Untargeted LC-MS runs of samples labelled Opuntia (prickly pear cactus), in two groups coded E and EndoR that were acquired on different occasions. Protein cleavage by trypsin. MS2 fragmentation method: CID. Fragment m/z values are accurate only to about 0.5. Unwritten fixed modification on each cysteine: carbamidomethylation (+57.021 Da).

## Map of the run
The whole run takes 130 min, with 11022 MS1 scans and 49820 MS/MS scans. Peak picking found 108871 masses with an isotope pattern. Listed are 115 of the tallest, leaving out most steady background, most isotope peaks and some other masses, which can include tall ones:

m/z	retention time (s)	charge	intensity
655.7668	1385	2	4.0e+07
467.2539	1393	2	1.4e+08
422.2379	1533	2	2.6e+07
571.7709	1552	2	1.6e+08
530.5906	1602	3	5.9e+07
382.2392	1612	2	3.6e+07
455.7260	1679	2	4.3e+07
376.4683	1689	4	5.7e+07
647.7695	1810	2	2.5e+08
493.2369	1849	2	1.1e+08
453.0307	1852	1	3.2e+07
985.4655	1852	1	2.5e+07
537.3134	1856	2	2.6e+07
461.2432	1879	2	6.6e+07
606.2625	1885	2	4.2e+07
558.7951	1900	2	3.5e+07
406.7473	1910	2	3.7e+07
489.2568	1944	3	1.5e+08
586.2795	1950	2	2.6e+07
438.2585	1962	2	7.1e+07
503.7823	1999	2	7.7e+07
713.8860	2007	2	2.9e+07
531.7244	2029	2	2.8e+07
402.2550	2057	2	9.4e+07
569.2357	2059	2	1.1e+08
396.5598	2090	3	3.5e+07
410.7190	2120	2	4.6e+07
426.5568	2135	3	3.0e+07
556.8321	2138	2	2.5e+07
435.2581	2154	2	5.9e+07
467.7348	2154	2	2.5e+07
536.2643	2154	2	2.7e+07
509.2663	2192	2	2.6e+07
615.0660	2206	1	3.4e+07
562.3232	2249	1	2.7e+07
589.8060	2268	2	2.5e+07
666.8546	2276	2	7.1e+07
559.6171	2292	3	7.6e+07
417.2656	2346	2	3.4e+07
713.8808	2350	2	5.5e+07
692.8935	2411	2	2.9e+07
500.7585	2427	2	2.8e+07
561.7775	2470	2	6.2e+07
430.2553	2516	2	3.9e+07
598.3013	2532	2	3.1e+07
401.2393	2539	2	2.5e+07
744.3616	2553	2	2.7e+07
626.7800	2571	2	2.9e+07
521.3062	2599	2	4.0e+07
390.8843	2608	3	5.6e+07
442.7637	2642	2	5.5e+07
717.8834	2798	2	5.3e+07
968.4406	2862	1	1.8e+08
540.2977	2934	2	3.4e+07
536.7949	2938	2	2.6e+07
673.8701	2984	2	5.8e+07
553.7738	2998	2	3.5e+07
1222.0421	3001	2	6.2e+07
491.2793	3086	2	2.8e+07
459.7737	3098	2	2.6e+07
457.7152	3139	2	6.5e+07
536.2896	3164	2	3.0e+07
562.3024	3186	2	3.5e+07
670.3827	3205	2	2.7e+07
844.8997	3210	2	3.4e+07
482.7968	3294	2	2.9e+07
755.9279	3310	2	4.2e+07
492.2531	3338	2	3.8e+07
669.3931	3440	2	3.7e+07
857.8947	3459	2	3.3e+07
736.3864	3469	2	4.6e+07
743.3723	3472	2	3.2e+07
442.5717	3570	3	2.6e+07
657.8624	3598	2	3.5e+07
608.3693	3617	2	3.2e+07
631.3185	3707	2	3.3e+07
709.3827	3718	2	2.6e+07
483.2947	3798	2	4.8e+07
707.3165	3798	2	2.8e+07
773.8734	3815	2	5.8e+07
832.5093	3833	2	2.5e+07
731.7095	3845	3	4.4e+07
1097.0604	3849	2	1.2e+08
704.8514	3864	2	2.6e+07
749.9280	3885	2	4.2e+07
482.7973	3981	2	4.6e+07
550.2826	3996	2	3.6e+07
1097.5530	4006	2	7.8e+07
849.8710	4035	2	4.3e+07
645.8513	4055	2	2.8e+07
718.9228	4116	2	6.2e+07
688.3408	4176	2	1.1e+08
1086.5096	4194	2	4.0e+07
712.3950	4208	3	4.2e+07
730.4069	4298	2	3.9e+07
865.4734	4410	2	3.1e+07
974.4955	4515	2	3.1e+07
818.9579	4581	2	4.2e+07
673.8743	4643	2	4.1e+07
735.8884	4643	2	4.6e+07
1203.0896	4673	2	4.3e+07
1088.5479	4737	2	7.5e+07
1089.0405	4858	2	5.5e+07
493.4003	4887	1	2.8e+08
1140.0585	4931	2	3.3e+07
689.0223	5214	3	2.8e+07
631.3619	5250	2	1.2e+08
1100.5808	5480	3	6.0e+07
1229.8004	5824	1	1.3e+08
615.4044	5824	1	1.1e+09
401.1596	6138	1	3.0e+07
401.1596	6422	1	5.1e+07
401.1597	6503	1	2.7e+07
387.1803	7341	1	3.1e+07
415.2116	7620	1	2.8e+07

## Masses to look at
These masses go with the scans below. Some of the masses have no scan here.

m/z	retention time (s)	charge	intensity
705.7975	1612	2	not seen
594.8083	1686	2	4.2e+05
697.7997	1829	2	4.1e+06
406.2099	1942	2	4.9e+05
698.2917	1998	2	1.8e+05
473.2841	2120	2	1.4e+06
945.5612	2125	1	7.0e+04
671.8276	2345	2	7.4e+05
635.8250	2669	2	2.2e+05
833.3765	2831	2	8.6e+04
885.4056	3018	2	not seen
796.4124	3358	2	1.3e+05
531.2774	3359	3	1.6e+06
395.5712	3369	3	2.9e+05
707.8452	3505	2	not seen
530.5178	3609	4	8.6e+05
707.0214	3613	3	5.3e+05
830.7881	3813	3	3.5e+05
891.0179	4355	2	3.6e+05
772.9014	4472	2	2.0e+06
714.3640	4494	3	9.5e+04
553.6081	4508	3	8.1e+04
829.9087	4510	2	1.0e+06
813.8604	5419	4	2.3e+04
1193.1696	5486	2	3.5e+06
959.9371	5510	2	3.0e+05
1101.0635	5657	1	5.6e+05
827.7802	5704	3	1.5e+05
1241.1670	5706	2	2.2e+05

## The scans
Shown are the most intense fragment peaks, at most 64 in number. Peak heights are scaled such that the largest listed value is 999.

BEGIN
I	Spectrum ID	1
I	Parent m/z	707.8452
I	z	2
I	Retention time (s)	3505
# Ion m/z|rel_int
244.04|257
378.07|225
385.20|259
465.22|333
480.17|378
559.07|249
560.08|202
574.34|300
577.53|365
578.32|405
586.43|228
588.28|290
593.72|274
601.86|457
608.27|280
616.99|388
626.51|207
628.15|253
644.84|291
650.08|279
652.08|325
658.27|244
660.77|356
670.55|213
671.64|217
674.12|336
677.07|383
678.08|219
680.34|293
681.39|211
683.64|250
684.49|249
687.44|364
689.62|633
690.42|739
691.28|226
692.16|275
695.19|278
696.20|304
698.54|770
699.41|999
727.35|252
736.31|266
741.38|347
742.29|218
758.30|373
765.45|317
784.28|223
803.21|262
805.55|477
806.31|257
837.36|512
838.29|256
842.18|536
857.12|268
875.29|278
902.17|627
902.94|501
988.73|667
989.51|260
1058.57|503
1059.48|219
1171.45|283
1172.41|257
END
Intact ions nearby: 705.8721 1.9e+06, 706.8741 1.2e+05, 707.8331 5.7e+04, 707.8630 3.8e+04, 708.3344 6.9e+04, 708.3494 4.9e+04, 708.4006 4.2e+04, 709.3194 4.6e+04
Peptide call: GWLDTTYLSSSGK
P(correct): 0.99
Next best: none close
Fragment annotation: 244.04 = b2, 378.07 = y4, 465.22 = y5, 578.32 = y6, 586.43 = y11(2+), 698.54 = precursor-18(2+), 741.38 = y7, 742.29 = y7 13C, 837.36 = b7, 838.29 = b7 13C, 1058.57 = y10, 1059.48 = y10 13C, 1171.45 = y11, 1172.41 = y11 13C

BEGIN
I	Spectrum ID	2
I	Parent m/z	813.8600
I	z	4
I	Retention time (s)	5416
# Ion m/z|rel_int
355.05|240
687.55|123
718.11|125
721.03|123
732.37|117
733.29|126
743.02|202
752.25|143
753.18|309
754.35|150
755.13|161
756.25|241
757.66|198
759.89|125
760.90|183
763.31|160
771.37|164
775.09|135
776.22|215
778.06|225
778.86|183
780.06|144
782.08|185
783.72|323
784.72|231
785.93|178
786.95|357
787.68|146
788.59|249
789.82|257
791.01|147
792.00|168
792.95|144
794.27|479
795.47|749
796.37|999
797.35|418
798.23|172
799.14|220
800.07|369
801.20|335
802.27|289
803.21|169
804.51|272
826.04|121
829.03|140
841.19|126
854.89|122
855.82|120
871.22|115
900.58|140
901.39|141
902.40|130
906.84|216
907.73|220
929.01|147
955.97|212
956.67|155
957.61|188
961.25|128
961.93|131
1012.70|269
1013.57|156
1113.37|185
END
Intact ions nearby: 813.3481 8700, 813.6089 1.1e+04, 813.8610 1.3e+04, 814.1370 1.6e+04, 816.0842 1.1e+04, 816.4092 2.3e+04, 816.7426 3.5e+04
Peptide call: none found

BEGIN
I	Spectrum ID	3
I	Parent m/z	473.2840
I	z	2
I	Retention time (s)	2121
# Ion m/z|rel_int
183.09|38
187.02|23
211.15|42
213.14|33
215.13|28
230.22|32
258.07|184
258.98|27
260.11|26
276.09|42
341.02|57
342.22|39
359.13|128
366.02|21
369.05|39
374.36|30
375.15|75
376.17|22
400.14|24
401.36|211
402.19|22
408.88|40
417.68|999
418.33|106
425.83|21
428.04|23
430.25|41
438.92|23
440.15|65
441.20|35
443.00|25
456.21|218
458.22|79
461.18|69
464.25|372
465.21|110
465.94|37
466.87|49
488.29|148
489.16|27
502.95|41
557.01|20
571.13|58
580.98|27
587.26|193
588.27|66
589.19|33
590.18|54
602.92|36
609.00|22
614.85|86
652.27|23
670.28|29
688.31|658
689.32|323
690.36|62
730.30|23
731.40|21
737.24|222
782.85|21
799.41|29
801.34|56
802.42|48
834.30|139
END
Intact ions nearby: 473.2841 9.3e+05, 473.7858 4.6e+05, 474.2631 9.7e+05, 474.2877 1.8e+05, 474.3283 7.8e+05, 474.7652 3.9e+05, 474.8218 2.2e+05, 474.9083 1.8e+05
Peptide call: SGITVIVEK
P(correct): 0.99
Next best: none close
Fragment annotation: 258.07 = b3, 276.09 = y2, 341.02 = b4-18, 359.13 = b4, 375.15 = y3, 376.17 = y3 13C, 401.36 = y7(2+), 440.15 = b5-18, 458.22 = b5, 464.25 = precursor-18(2+), 488.29 = y4, 489.16 = y4 13C, 587.26 = y5, 588.27 = y5 13C, 652.27 = b7-18, 688.31 = y6, 689.32 = y6 13C, 799.41 = b8

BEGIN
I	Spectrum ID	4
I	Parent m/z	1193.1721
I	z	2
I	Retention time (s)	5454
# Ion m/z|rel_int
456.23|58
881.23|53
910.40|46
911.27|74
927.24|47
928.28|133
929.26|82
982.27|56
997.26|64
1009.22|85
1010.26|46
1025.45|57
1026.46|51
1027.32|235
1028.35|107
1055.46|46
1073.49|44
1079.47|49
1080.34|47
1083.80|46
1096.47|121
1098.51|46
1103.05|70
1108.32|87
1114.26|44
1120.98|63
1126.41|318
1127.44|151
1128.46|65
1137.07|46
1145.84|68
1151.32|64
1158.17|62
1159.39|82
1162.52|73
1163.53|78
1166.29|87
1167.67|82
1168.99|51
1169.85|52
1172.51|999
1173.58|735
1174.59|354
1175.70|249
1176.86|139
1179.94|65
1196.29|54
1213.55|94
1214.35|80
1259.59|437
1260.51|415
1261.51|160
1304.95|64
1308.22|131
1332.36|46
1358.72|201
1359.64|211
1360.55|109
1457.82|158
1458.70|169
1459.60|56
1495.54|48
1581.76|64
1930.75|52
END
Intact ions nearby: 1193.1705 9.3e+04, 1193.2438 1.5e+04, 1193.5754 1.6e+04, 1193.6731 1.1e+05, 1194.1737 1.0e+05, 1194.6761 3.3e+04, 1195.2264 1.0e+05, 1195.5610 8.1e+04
Peptide call: TPSTDVVEVVVSPPYVFLPLVK
P(correct): 0.60
Next best: none close
Fragment annotation: 456.23 = y4, 910.40 = b9-18, 911.27 = b9-17, 928.28 = b9, 929.26 = b9 13C, 1009.22 = b10-18, 1010.26 = b10-18 13C, 1027.32 = b10, 1028.35 = b10 13C, 1098.51 = a11, 1108.32 = b11-18, 1126.41 = b11, 1127.44 = b11 13C, 1172.51 = y10, 1173.58 = y10 13C, 1213.55 = b12, 1259.59 = y11, 1260.51 = y11 13C, 1358.72 = y12, 1359.64 = y12 13C, 1457.82 = y13, 1458.70 = y13 13C

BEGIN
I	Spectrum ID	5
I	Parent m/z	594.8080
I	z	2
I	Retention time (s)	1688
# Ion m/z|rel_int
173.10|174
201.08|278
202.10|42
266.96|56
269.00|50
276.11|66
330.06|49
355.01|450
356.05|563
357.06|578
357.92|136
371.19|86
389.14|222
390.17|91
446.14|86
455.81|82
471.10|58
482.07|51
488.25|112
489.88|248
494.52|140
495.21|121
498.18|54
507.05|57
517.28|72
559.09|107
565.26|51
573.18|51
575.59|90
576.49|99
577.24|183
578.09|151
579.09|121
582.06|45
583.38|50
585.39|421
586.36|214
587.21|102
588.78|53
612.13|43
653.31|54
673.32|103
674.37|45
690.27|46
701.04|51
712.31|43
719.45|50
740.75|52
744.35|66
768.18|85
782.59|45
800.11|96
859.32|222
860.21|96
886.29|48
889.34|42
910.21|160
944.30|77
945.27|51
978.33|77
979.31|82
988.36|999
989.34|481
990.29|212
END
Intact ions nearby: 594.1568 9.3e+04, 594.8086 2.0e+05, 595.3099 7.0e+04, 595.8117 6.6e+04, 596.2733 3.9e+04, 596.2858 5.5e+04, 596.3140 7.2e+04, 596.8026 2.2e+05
Peptide call: TVEDANAVIEK
P(correct): 0.99
Next best: none close
Fragment annotation: 173.10 = a2, 201.08 = b2, 276.11 = y2, 330.06 = b3, 371.19 = y3-18, 389.14 = y3, 488.25 = y4, 495.21 = y9(2+), 498.18 = b5-18, 585.39 = precursor-18(2+), 612.13 = b6-18, 673.32 = y6, 674.37 = y6 13C, 744.35 = y7, 859.32 = y8, 860.21 = y8 13C, 988.36 = y9, 989.34 = y9 13C

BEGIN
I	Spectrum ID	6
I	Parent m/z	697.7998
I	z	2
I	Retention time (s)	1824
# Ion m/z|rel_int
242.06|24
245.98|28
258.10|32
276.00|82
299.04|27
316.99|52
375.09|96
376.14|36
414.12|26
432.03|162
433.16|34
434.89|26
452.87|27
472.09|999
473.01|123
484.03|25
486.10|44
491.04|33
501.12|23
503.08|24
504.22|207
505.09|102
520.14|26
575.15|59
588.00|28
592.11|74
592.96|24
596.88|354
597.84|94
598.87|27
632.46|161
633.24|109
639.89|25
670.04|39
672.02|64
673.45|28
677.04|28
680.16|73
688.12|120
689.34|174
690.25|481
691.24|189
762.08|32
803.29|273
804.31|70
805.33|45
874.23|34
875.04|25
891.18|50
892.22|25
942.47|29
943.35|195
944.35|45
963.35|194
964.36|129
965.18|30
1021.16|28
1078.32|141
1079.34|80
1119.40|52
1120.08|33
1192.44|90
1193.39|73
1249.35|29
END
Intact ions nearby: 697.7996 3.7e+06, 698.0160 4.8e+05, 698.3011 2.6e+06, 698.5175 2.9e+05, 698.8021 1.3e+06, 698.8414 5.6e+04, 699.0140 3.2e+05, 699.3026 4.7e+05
Peptide call: MANDCIGEEVEK
P(correct): 0.99
Next best: none close
Fragment annotation: 258.10 = y2-18, 276.00 = y2, 299.04 = b3-18, 316.99 = b3, 375.09 = y3, 414.12 = b4-18, 432.03 = b4, 433.16 = b4 13C, 486.10 = y4-18, 504.22 = y4, 575.15 = b5-17, 592.11 = b5, 592.96 = b5 13C, 596.88 = y10(2+), 632.46 = y11(2+), 633.24 = y5, 688.12 = b6-17, 690.25 = y6, 691.24 = y6 13C, 762.08 = b7, 803.29 = y7, 804.31 = y7 13C, 874.23 = b8-17, 891.18 = b8, 892.22 = b8 13C, 963.35 = y8, 964.36 = y8 13C, 1078.32 = y9, 1079.34 = y9 13C, 1119.40 = b10, 1192.44 = y10, 1193.39 = y10 13C

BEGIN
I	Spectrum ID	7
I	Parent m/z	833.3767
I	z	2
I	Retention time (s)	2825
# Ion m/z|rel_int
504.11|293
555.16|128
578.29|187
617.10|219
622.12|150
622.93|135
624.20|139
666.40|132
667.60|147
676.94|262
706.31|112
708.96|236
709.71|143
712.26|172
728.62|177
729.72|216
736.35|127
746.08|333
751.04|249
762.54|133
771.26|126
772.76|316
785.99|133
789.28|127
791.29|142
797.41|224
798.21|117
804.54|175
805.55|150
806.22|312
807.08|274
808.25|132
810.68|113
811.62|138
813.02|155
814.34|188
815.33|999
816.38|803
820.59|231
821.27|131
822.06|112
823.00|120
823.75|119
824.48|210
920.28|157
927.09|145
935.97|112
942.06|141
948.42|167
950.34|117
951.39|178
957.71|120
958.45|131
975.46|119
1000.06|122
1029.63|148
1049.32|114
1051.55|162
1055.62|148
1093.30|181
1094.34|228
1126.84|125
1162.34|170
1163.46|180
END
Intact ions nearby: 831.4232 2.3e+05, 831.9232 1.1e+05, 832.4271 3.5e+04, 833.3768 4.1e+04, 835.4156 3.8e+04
Peptide call: ELAQMSMEEIDQNK
P(correct): 0.99
Next best: none close
Fragment annotation: 504.11 = y4, 555.16 = b5-18, 617.10 = y5, 712.26 = y12(2+), 746.08 = y6, 824.48 = precursor-18(2+), 920.28 = b8, 1049.32 = b9, 1093.30 = y9, 1162.34 = b10

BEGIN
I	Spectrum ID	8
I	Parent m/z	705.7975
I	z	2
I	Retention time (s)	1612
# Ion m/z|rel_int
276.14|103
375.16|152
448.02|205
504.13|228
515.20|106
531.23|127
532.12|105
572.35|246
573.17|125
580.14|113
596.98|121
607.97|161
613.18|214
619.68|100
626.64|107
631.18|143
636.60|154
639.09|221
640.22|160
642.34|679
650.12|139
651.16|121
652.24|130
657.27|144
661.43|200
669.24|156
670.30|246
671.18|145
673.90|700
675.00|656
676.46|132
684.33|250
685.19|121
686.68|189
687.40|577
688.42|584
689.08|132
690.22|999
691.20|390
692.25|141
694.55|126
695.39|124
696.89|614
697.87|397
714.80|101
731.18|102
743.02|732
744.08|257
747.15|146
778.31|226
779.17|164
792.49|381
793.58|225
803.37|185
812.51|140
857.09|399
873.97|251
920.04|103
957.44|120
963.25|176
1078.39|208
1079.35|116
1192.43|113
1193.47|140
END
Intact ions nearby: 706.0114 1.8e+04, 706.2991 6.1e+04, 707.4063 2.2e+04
Against scan 6, the neutral mass is about 16.00 Da heavier. Shared peaks include that scan's y2, y3, y4, y6, y7, y8, y9 and y10. Moved by the same mass: that scan's b4 to 448.02, b5 to 607.97, b7 to 778.31.
Peptide call: M(+15.99)ANDCIGEEVEK
P(correct): 0.99
Next best: none close
Fragment annotation: 276.14 = y2, 375.16 = y3, 448.02 = b4, 504.13 = y4, 580.14 = a5, 607.97 = b5, 690.22 = y6, 691.20 = y6 13C, 696.89 = precursor-18(2+), 778.31 = b7, 803.37 = y7, 963.25 = y8, 1078.39 = y9, 1079.35 = y9 13C, 1192.43 = y10

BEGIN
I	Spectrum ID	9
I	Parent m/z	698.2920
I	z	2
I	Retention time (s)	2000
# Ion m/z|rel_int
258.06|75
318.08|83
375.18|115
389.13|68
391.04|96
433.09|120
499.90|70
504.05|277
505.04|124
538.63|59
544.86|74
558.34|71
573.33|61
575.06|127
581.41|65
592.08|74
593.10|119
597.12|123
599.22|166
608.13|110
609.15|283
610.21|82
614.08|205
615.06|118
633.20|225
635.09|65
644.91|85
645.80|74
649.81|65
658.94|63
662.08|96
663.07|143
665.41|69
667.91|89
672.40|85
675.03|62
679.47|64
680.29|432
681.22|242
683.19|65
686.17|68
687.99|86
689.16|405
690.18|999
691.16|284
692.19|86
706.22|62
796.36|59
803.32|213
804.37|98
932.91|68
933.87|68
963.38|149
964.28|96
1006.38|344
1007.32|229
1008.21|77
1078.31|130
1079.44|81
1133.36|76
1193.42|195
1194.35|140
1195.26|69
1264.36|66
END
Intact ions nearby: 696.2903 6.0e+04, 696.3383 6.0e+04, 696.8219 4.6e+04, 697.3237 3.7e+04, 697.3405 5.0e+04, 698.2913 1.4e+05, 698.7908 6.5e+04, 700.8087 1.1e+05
Against scan 6, this peptide measures about 0.98 Da heavier. The peaks in common include that scan's y3, y4, y5, y6, y7, y8, y9 and y10(2+).
Peptide call: MAN(+0.98)DCIGEEVEK
P(correct): 0.98
Next best: none close
Fragment annotation: 258.06 = y2-18, 318.08 = b3, 375.18 = y3, 433.09 = b4, 504.05 = y4, 505.04 = y4 13C, 575.06 = b5-18, 593.10 = b5, 597.12 = y10(2+), 633.20 = y5, 689.16 = precursor-18(2+), 690.18 = y6, 691.16 = y6 13C, 706.22 = b6, 803.32 = y7, 804.37 = y7 13C, 963.38 = y8, 964.28 = y8 13C, 1078.31 = y9, 1079.44 = y9 13C, 1193.42 = y10, 1194.35 = y10 13C, 1264.36 = y11

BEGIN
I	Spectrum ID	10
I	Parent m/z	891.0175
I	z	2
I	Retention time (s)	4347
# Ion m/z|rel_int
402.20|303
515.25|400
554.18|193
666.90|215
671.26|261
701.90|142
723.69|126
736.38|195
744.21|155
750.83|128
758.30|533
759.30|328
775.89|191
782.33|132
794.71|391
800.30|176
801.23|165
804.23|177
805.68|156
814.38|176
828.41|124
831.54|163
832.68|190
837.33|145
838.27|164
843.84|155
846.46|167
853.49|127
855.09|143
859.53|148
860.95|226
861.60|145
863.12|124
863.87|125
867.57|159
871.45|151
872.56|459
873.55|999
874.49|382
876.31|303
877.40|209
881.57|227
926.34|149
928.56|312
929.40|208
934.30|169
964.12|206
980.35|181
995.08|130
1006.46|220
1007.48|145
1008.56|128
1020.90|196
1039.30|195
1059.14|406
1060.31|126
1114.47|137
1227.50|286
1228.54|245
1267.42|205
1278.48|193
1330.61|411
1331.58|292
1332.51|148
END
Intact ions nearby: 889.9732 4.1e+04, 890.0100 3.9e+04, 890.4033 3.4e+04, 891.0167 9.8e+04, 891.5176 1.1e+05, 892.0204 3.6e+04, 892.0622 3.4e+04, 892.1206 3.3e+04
Peptide call: LDILVNNAGISGVILNR
P(correct): 0.99
Next best: none close
Fragment annotation: 402.20 = y3, 515.25 = y4, 554.18 = b5, 671.26 = y6, 758.30 = y7, 759.30 = y7 13C, 782.33 = b7, 853.49 = b8 or y8-18, 871.45 = y8, 928.56 = y9, 929.40 = y9 13C, 1006.46 = b10-17, 1007.48 = b10-17 13C, 1227.50 = y12, 1228.54 = y12 13C

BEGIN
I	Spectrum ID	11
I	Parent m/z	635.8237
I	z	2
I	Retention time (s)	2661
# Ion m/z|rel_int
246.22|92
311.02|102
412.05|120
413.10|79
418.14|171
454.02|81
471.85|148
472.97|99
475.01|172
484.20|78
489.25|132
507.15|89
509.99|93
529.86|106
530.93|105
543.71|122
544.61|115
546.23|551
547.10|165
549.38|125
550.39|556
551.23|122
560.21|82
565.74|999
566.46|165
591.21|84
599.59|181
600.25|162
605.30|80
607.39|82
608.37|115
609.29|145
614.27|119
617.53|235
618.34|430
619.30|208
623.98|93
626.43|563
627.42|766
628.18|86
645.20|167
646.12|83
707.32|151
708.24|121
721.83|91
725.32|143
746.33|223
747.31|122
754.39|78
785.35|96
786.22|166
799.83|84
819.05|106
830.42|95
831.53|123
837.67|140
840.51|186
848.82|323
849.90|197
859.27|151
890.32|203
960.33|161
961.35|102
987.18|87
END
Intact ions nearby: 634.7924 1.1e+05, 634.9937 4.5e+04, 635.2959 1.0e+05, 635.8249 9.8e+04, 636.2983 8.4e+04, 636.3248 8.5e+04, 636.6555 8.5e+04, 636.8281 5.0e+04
Peptide call: FYTLTVGANER
P(correct): 0.99
Next best: none close
Fragment annotation: 311.02 = b2, 412.05 = b3, 418.14 = y3, 484.20 = b9(2+), 489.25 = y4, 507.15 = b4-18, 546.23 = y5, 547.10 = y5 13C, 645.20 = y6, 646.12 = y6 13C, 707.32 = b6-18, 725.32 = b6, 746.33 = y7, 747.31 = y7 13C, 754.39 = a7, 859.27 = y8, 960.33 = y9, 961.35 = y9 13C

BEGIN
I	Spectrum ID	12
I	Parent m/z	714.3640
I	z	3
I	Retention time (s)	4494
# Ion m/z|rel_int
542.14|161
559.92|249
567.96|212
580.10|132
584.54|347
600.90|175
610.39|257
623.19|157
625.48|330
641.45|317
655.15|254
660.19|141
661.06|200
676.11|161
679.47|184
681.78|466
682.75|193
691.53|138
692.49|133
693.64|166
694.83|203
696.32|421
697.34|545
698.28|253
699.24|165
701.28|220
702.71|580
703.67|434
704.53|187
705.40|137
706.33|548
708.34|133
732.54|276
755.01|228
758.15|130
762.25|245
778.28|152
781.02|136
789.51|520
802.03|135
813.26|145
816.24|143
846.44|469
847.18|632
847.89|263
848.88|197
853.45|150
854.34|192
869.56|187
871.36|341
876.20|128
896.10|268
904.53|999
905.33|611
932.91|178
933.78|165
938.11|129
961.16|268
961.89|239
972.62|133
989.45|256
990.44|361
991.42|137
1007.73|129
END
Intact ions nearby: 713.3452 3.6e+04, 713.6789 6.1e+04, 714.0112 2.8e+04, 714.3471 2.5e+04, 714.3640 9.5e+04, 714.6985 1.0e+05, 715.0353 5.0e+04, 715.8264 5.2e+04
Peptide call: YGLDDNTIDFIGHALALHR
P(correct): 0.99
Next best: none close
Fragment annotation: 567.96 = y10(2+), 625.48 = y11(2+), 681.78 = y12(2+), 732.54 = y13(2+), 789.51 = y14(2+), 847.18 = y15(2+), 904.53 = y16(2+), 961.16 = y17(2+), 989.45 = y18(2+) or b9-18

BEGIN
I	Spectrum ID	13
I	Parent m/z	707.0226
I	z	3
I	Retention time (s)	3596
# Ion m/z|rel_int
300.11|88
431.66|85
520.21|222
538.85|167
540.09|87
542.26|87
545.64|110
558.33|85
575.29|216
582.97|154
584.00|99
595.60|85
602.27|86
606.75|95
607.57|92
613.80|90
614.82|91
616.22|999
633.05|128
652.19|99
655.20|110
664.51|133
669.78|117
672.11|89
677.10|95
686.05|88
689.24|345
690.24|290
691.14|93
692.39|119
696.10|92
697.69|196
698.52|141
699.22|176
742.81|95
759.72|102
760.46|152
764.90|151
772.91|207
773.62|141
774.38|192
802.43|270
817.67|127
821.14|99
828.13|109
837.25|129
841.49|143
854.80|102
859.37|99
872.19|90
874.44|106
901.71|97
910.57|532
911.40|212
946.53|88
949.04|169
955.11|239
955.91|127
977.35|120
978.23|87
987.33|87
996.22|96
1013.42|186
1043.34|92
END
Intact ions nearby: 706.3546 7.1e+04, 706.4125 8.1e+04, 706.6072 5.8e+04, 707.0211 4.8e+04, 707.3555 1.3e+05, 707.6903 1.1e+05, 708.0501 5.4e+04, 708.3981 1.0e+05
Peptide call: LWFKPEELVDYTHNAEK
P(correct): 0.99
Next best: none close
Fragment annotation: 300.11 = b2, 538.85 = y9(2+), 558.33 = b4-17 or y14(3+), 575.29 = b4, 595.60 = y10(2+), 699.22 = y6, 772.91 = y13(2+), 837.25 = y14(2+), 910.57 = y15(2+), 977.35 = y8, 978.23 = y8 13C

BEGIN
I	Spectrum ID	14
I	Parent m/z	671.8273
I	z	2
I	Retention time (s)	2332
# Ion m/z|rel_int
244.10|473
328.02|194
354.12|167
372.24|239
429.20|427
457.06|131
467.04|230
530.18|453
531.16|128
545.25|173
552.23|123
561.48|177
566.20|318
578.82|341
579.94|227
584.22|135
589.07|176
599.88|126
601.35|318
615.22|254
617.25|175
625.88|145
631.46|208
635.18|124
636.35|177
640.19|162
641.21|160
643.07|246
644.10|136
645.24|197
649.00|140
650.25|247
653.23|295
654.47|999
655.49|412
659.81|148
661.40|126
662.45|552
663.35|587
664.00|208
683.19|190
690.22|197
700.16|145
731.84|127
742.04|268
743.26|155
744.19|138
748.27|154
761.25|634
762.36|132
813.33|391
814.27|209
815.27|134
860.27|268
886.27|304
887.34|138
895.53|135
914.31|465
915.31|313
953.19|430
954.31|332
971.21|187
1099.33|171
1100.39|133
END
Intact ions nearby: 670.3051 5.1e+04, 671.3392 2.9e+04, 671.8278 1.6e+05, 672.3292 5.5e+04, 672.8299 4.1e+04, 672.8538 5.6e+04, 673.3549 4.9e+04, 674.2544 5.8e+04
Peptide call: (+42.01)-ADVEADVTAGQPK
P(correct): 0.95
Next best: none close
Fragment annotation: 244.10 = y2, 328.02 = b3, 354.12 = y3-18, 372.24 = y3, 429.20 = y4, 457.06 = b4, 584.22 = y6-17, 601.35 = y6, 615.22 = y12(2+) or a6, 643.07 = b6, 644.10 = b6 13C, 662.45 = precursor-18(2+), 700.16 = y7, 886.27 = y9, 887.34 = y9 13C, 914.31 = b9, 915.31 = b9 13C, 971.21 = b10, 1099.33 = b11, 1100.39 = b11 13C

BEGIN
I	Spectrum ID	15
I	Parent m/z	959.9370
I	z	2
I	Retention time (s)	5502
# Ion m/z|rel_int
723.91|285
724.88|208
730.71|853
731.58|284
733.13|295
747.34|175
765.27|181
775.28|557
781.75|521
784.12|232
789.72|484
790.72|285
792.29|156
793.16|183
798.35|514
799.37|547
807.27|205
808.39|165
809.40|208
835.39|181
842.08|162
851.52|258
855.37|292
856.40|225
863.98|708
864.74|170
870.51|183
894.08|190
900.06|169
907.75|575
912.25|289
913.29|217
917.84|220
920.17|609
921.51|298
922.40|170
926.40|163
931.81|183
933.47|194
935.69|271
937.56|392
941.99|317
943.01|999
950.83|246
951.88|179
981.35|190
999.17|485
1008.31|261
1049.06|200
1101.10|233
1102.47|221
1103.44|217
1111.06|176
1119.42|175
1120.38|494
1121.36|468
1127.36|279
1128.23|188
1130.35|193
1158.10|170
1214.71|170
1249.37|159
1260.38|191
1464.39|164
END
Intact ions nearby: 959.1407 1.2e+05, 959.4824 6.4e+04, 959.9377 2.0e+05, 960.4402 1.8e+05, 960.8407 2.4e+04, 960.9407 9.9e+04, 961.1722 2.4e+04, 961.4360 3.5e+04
Peptide call: FFANQALQSIENTMMSS
P(correct): 0.85
Next best: none close
Fragment annotation: 775.28 = b7-17, 792.29 = b7, 799.37 = y7, 912.25 = y8, 913.29 = y8 13C, 920.17 = b8, 950.83 = precursor-18(2+), 999.17 = y9, 1102.47 = b10-18, 1120.38 = b10, 1127.36 = y10, 1128.23 = y10 13C, 1249.37 = b11, 1464.39 = b13

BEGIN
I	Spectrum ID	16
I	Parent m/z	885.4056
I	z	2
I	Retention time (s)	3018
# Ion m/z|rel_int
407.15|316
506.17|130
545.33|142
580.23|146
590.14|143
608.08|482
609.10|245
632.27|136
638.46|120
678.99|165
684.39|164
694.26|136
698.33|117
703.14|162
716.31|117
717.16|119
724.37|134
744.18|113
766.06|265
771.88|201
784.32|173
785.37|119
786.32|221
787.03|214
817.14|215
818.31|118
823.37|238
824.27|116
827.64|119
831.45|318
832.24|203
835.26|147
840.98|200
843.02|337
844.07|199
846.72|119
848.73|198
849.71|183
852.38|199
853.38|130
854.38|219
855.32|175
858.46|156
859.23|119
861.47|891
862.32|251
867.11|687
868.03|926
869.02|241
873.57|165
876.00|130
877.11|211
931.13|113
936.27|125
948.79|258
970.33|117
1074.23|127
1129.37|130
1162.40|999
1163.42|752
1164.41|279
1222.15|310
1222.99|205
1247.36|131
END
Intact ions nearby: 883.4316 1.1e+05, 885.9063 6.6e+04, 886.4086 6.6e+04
Peptide call: RWECTEFESRDVR
P(correct): 0.90
Next best: none close
Fragment annotation: 545.33 = y4, 632.27 = b4 or y5, 716.31 = b5-17

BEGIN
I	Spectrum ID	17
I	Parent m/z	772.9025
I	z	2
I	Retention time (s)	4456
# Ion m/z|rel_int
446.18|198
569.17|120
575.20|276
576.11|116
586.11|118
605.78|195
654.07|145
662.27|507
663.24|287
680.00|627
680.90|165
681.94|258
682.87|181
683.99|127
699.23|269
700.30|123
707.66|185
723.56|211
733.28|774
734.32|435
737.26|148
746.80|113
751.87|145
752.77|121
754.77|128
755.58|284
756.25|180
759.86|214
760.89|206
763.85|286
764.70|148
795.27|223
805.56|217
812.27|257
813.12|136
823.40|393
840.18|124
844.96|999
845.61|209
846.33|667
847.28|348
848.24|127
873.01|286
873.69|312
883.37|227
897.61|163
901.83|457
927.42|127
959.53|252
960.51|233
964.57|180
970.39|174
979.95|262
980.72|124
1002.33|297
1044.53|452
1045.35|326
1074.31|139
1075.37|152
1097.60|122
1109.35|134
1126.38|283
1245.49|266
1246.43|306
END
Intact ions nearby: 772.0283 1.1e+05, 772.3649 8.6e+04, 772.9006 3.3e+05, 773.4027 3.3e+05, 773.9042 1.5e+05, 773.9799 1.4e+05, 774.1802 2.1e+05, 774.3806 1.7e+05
Peptide call: DALGNDIIASEWLK
P(correct): 0.99
Next best: none close
Fragment annotation: 446.18 = y3, 569.17 = b6-17, 575.20 = y4, 576.11 = y4 13C, 586.11 = b6, 662.27 = y5, 663.24 = y5 13C, 680.00 = y12(2+), 699.23 = b7, 700.30 = b7 13C, 733.28 = y6, 734.32 = y6 13C, 763.85 = precursor-18(2+), 795.27 = b8-17, 812.27 = b8, 813.12 = b8 13C, 846.33 = y7, 847.28 = y7 13C, 883.37 = b9, 959.53 = y8, 970.39 = b10, 1245.49 = y11

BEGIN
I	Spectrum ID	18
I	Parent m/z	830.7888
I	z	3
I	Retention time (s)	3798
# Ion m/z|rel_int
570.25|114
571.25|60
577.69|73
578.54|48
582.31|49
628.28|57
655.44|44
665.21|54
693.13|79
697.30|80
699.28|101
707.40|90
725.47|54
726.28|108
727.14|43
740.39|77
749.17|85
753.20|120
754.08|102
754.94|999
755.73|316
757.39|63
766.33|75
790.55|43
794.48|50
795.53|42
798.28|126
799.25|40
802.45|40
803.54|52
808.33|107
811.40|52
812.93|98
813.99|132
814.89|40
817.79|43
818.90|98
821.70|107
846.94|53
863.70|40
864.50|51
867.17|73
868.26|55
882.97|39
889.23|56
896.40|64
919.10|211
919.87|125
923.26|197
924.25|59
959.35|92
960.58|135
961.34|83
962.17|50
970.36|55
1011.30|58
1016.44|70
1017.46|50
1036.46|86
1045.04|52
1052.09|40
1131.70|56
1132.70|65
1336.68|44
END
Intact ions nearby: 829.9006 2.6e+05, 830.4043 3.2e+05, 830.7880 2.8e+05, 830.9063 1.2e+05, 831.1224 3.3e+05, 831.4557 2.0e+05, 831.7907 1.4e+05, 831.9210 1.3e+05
Peptide call: DLPPELVFKPVTPSTAVEPSPAAK
P(correct): 0.99
Next best: none close
Fragment annotation: 570.25 = y6, 628.28 = y13(2+), 665.21 = b6, 699.28 = y7, 726.28 = y15(2+), 754.94 = y22(3+), 790.55 = y16(2+), 798.28 = y8, 799.25 = y8 13C, 811.40 = b15(2+), 846.94 = b16(2+), 896.40 = b17(2+), 1131.70 = y22(2+)

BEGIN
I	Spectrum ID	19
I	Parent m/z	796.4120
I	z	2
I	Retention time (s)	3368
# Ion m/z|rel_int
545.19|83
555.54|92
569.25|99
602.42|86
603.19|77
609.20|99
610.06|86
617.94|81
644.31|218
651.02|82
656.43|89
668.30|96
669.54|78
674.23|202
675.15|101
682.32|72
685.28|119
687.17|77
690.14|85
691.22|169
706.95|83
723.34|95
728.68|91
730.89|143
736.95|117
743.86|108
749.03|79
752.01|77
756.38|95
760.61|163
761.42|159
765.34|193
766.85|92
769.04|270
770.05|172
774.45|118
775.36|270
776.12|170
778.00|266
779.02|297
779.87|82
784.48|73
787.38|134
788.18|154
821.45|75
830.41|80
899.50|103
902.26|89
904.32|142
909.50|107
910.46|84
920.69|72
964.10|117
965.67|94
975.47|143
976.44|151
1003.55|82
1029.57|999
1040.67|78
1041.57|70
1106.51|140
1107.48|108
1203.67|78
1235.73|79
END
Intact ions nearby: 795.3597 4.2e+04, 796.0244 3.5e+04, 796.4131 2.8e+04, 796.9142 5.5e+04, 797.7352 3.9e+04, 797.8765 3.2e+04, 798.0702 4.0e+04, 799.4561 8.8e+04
Peptide call: MLIQMAETELEKR
P(correct): 0.99
Next best: none close
Fragment annotation: 545.19 = y4, 617.94 = y10(2+), 674.23 = y5, 675.15 = y5 13C, 730.89 = y12(2+), 775.36 = y6, 787.38 = precursor-18(2+), 904.32 = y7, 975.47 = y8, 1106.51 = y9, 1107.48 = y9 13C

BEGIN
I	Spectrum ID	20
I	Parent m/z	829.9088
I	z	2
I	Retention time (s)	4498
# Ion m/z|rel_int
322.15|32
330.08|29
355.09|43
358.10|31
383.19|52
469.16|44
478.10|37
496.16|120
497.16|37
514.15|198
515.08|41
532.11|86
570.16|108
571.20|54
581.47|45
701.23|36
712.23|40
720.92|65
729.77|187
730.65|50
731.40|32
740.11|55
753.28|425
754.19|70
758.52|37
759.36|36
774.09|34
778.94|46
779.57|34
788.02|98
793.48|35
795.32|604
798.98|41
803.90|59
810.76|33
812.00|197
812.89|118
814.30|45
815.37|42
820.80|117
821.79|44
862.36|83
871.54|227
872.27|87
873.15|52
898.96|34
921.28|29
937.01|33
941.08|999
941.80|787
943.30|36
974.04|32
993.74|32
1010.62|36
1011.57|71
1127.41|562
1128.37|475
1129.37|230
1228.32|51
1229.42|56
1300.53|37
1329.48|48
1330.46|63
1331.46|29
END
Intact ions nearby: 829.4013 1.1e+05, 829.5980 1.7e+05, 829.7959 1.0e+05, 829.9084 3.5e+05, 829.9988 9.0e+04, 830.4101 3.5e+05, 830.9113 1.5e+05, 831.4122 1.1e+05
Peptide call: TVETTPSELMTFFR
P(correct): 0.99
Next best: none close
Fragment annotation: 322.15 = y2, 330.08 = b3, 469.16 = y3, 514.15 = b5-18, 515.08 = b5-18 13C, 532.11 = b5, 570.16 = y4, 571.20 = y4 13C, 701.23 = y5, 729.77 = y12(2+), 814.30 = y6, 820.80 = precursor-18(2+), 943.30 = y7, 1127.41 = y9, 1128.37 = y9 13C, 1329.48 = y11

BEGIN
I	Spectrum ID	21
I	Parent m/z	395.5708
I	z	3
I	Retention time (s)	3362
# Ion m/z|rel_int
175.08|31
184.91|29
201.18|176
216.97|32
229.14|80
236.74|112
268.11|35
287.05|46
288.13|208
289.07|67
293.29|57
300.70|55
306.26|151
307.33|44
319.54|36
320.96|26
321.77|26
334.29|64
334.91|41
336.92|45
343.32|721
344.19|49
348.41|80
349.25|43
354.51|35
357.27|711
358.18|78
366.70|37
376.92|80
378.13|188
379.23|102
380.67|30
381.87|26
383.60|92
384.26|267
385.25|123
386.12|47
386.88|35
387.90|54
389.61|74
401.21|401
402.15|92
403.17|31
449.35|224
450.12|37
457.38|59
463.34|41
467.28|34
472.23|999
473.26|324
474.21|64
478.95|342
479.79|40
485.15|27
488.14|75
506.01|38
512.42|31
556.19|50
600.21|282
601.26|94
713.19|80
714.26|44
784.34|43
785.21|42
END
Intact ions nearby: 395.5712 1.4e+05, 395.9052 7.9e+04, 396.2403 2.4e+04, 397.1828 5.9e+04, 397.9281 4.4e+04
Peptide call: VALTSLQSLPR
P(correct): 0.45
Next best: QEKLTLSPLR (0.15)
Different peptides fit this precursor.
Fragment annotation, taking the likeliest candidate: 175.08 = y1, 236.74 = b5(2+) or y4(2+), 300.70 = y5(2+), 357.27 = y6(2+) or b7(2+), 401.21 = y7(2+) or b8(2+), 472.23 = y4 or b5, 600.21 = y5, 601.26 = y5 13C, 713.19 = y6 or b7

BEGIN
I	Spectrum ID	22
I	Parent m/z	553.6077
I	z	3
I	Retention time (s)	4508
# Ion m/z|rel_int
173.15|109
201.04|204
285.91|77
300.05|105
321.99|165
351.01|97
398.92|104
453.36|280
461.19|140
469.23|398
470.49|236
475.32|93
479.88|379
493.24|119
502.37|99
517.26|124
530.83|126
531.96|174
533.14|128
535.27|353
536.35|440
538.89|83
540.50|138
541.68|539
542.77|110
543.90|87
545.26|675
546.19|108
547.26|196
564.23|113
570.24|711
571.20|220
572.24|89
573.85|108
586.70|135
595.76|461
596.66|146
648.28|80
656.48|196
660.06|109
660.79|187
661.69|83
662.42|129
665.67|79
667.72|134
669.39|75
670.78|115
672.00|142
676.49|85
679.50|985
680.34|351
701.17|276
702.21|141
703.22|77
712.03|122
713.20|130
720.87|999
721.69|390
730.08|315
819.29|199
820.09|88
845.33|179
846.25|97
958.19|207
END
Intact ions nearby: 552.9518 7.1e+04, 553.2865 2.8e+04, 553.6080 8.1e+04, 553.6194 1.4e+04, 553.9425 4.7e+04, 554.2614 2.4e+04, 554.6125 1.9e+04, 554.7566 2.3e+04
Same neutral mass as scan 20, in a different charge state and at about the same time. Shared peaks include scan 20's y2, y3, y4, y5 and y12(2+).
Peptide call: TVETTPSELMTFFR
P(correct): 0.99
Next best: none close
Fragment annotation: 173.15 = a2, 201.04 = b2, 285.91 = y4(2+), 321.99 = y2, 469.23 = y3, 479.88 = b9(2+), 536.35 = b10-18(2+), 545.26 = b10(2+), 564.23 = y9(2+), 570.24 = y4, 571.20 = y4 13C, 586.70 = b11-18(2+), 595.76 = b11(2+), 665.67 = y11(2+), 669.39 = b12(2+), 701.17 = y5, 702.21 = y5 13C, 730.08 = y12(2+), 845.33 = b8, 846.25 = b8 13C

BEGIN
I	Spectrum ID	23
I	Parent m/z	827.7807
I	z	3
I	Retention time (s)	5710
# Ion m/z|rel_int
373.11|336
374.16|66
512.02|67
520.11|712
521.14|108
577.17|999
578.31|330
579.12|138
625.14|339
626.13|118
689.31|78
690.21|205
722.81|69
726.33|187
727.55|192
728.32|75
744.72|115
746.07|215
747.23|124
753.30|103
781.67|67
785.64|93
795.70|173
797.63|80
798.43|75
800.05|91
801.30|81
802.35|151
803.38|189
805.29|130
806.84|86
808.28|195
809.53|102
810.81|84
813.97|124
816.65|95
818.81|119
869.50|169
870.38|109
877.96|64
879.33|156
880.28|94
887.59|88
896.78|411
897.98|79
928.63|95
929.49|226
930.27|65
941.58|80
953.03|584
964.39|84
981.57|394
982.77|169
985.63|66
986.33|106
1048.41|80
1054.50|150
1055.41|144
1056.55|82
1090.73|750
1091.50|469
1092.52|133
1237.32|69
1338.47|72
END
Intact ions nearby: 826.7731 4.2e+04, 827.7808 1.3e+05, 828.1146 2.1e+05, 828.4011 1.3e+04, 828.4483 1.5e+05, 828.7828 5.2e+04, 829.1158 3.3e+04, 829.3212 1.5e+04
Peptide call: SDVPIITPGELAEADGLLLGFPTR
P(correct): 0.90
Next best: none close
Fragment annotation: 373.11 = y3, 374.16 = y3 13C, 512.02 = b5, 520.11 = y4, 521.14 = y4 13C, 577.17 = y5, 578.31 = y5 13C, 625.14 = b6, 626.13 = b6 13C, 690.21 = y6, 726.33 = b7, 803.38 = y7, 805.29 = b8-18, 869.50 = y17-18(2+), 887.59 = b18-18(2+), 896.78 = b18(2+), 953.03 = b19(2+), 981.57 = b20(2+), 985.63 = y19(2+), 1090.73 = y21(2+)

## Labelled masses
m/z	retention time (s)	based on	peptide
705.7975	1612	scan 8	M(+15.99)ANDCIGEEVEK
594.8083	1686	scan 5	TVEDANAVIEK
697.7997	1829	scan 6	MANDCIGEEVEK
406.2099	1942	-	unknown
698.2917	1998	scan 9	MAN(+0.98)DCIGEEVEK
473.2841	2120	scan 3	SGITVIVEK
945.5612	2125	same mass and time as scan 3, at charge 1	SGITVIVEK
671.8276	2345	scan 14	(+42.01)-ADVEADVTAGQPK
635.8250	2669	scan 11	FYTLTVGANER
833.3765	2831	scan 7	ELAQMSMEEIDQNK
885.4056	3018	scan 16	RWECTEFESRDVR
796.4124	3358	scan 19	MLIQMAETELEKR
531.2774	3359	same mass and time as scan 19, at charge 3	MLIQMAETELEKR
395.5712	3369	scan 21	VALTSLQSLPR (only a guess)
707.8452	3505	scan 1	GWLDTTYLSSSGK
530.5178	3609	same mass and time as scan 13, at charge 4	LWFKPEELVDYTHNAEK
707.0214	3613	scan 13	LWFKPEELVDYTHNAEK
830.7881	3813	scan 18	DLPPELVFKPVTPSTAVEPSPAAK
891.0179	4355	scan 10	LDILVNNAGISGVILNR
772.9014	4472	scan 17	DALGNDIIASEWLK
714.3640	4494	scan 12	YGLDDNTIDFIGHALALHR
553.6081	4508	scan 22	TVETTPSELMTFFR
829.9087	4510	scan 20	TVETTPSELMTFFR
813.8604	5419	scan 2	unknown
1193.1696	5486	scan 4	TPSTDVVEVVVSPPYVFLPLVK (uncertain)
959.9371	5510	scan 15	FFANQALQSIENTMMSS
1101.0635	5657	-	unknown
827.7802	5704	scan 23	SDVPIITPGELAEADGLLLGFPTR
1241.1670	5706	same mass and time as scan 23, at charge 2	SDVPIITPGELAEADGLLLGFPTR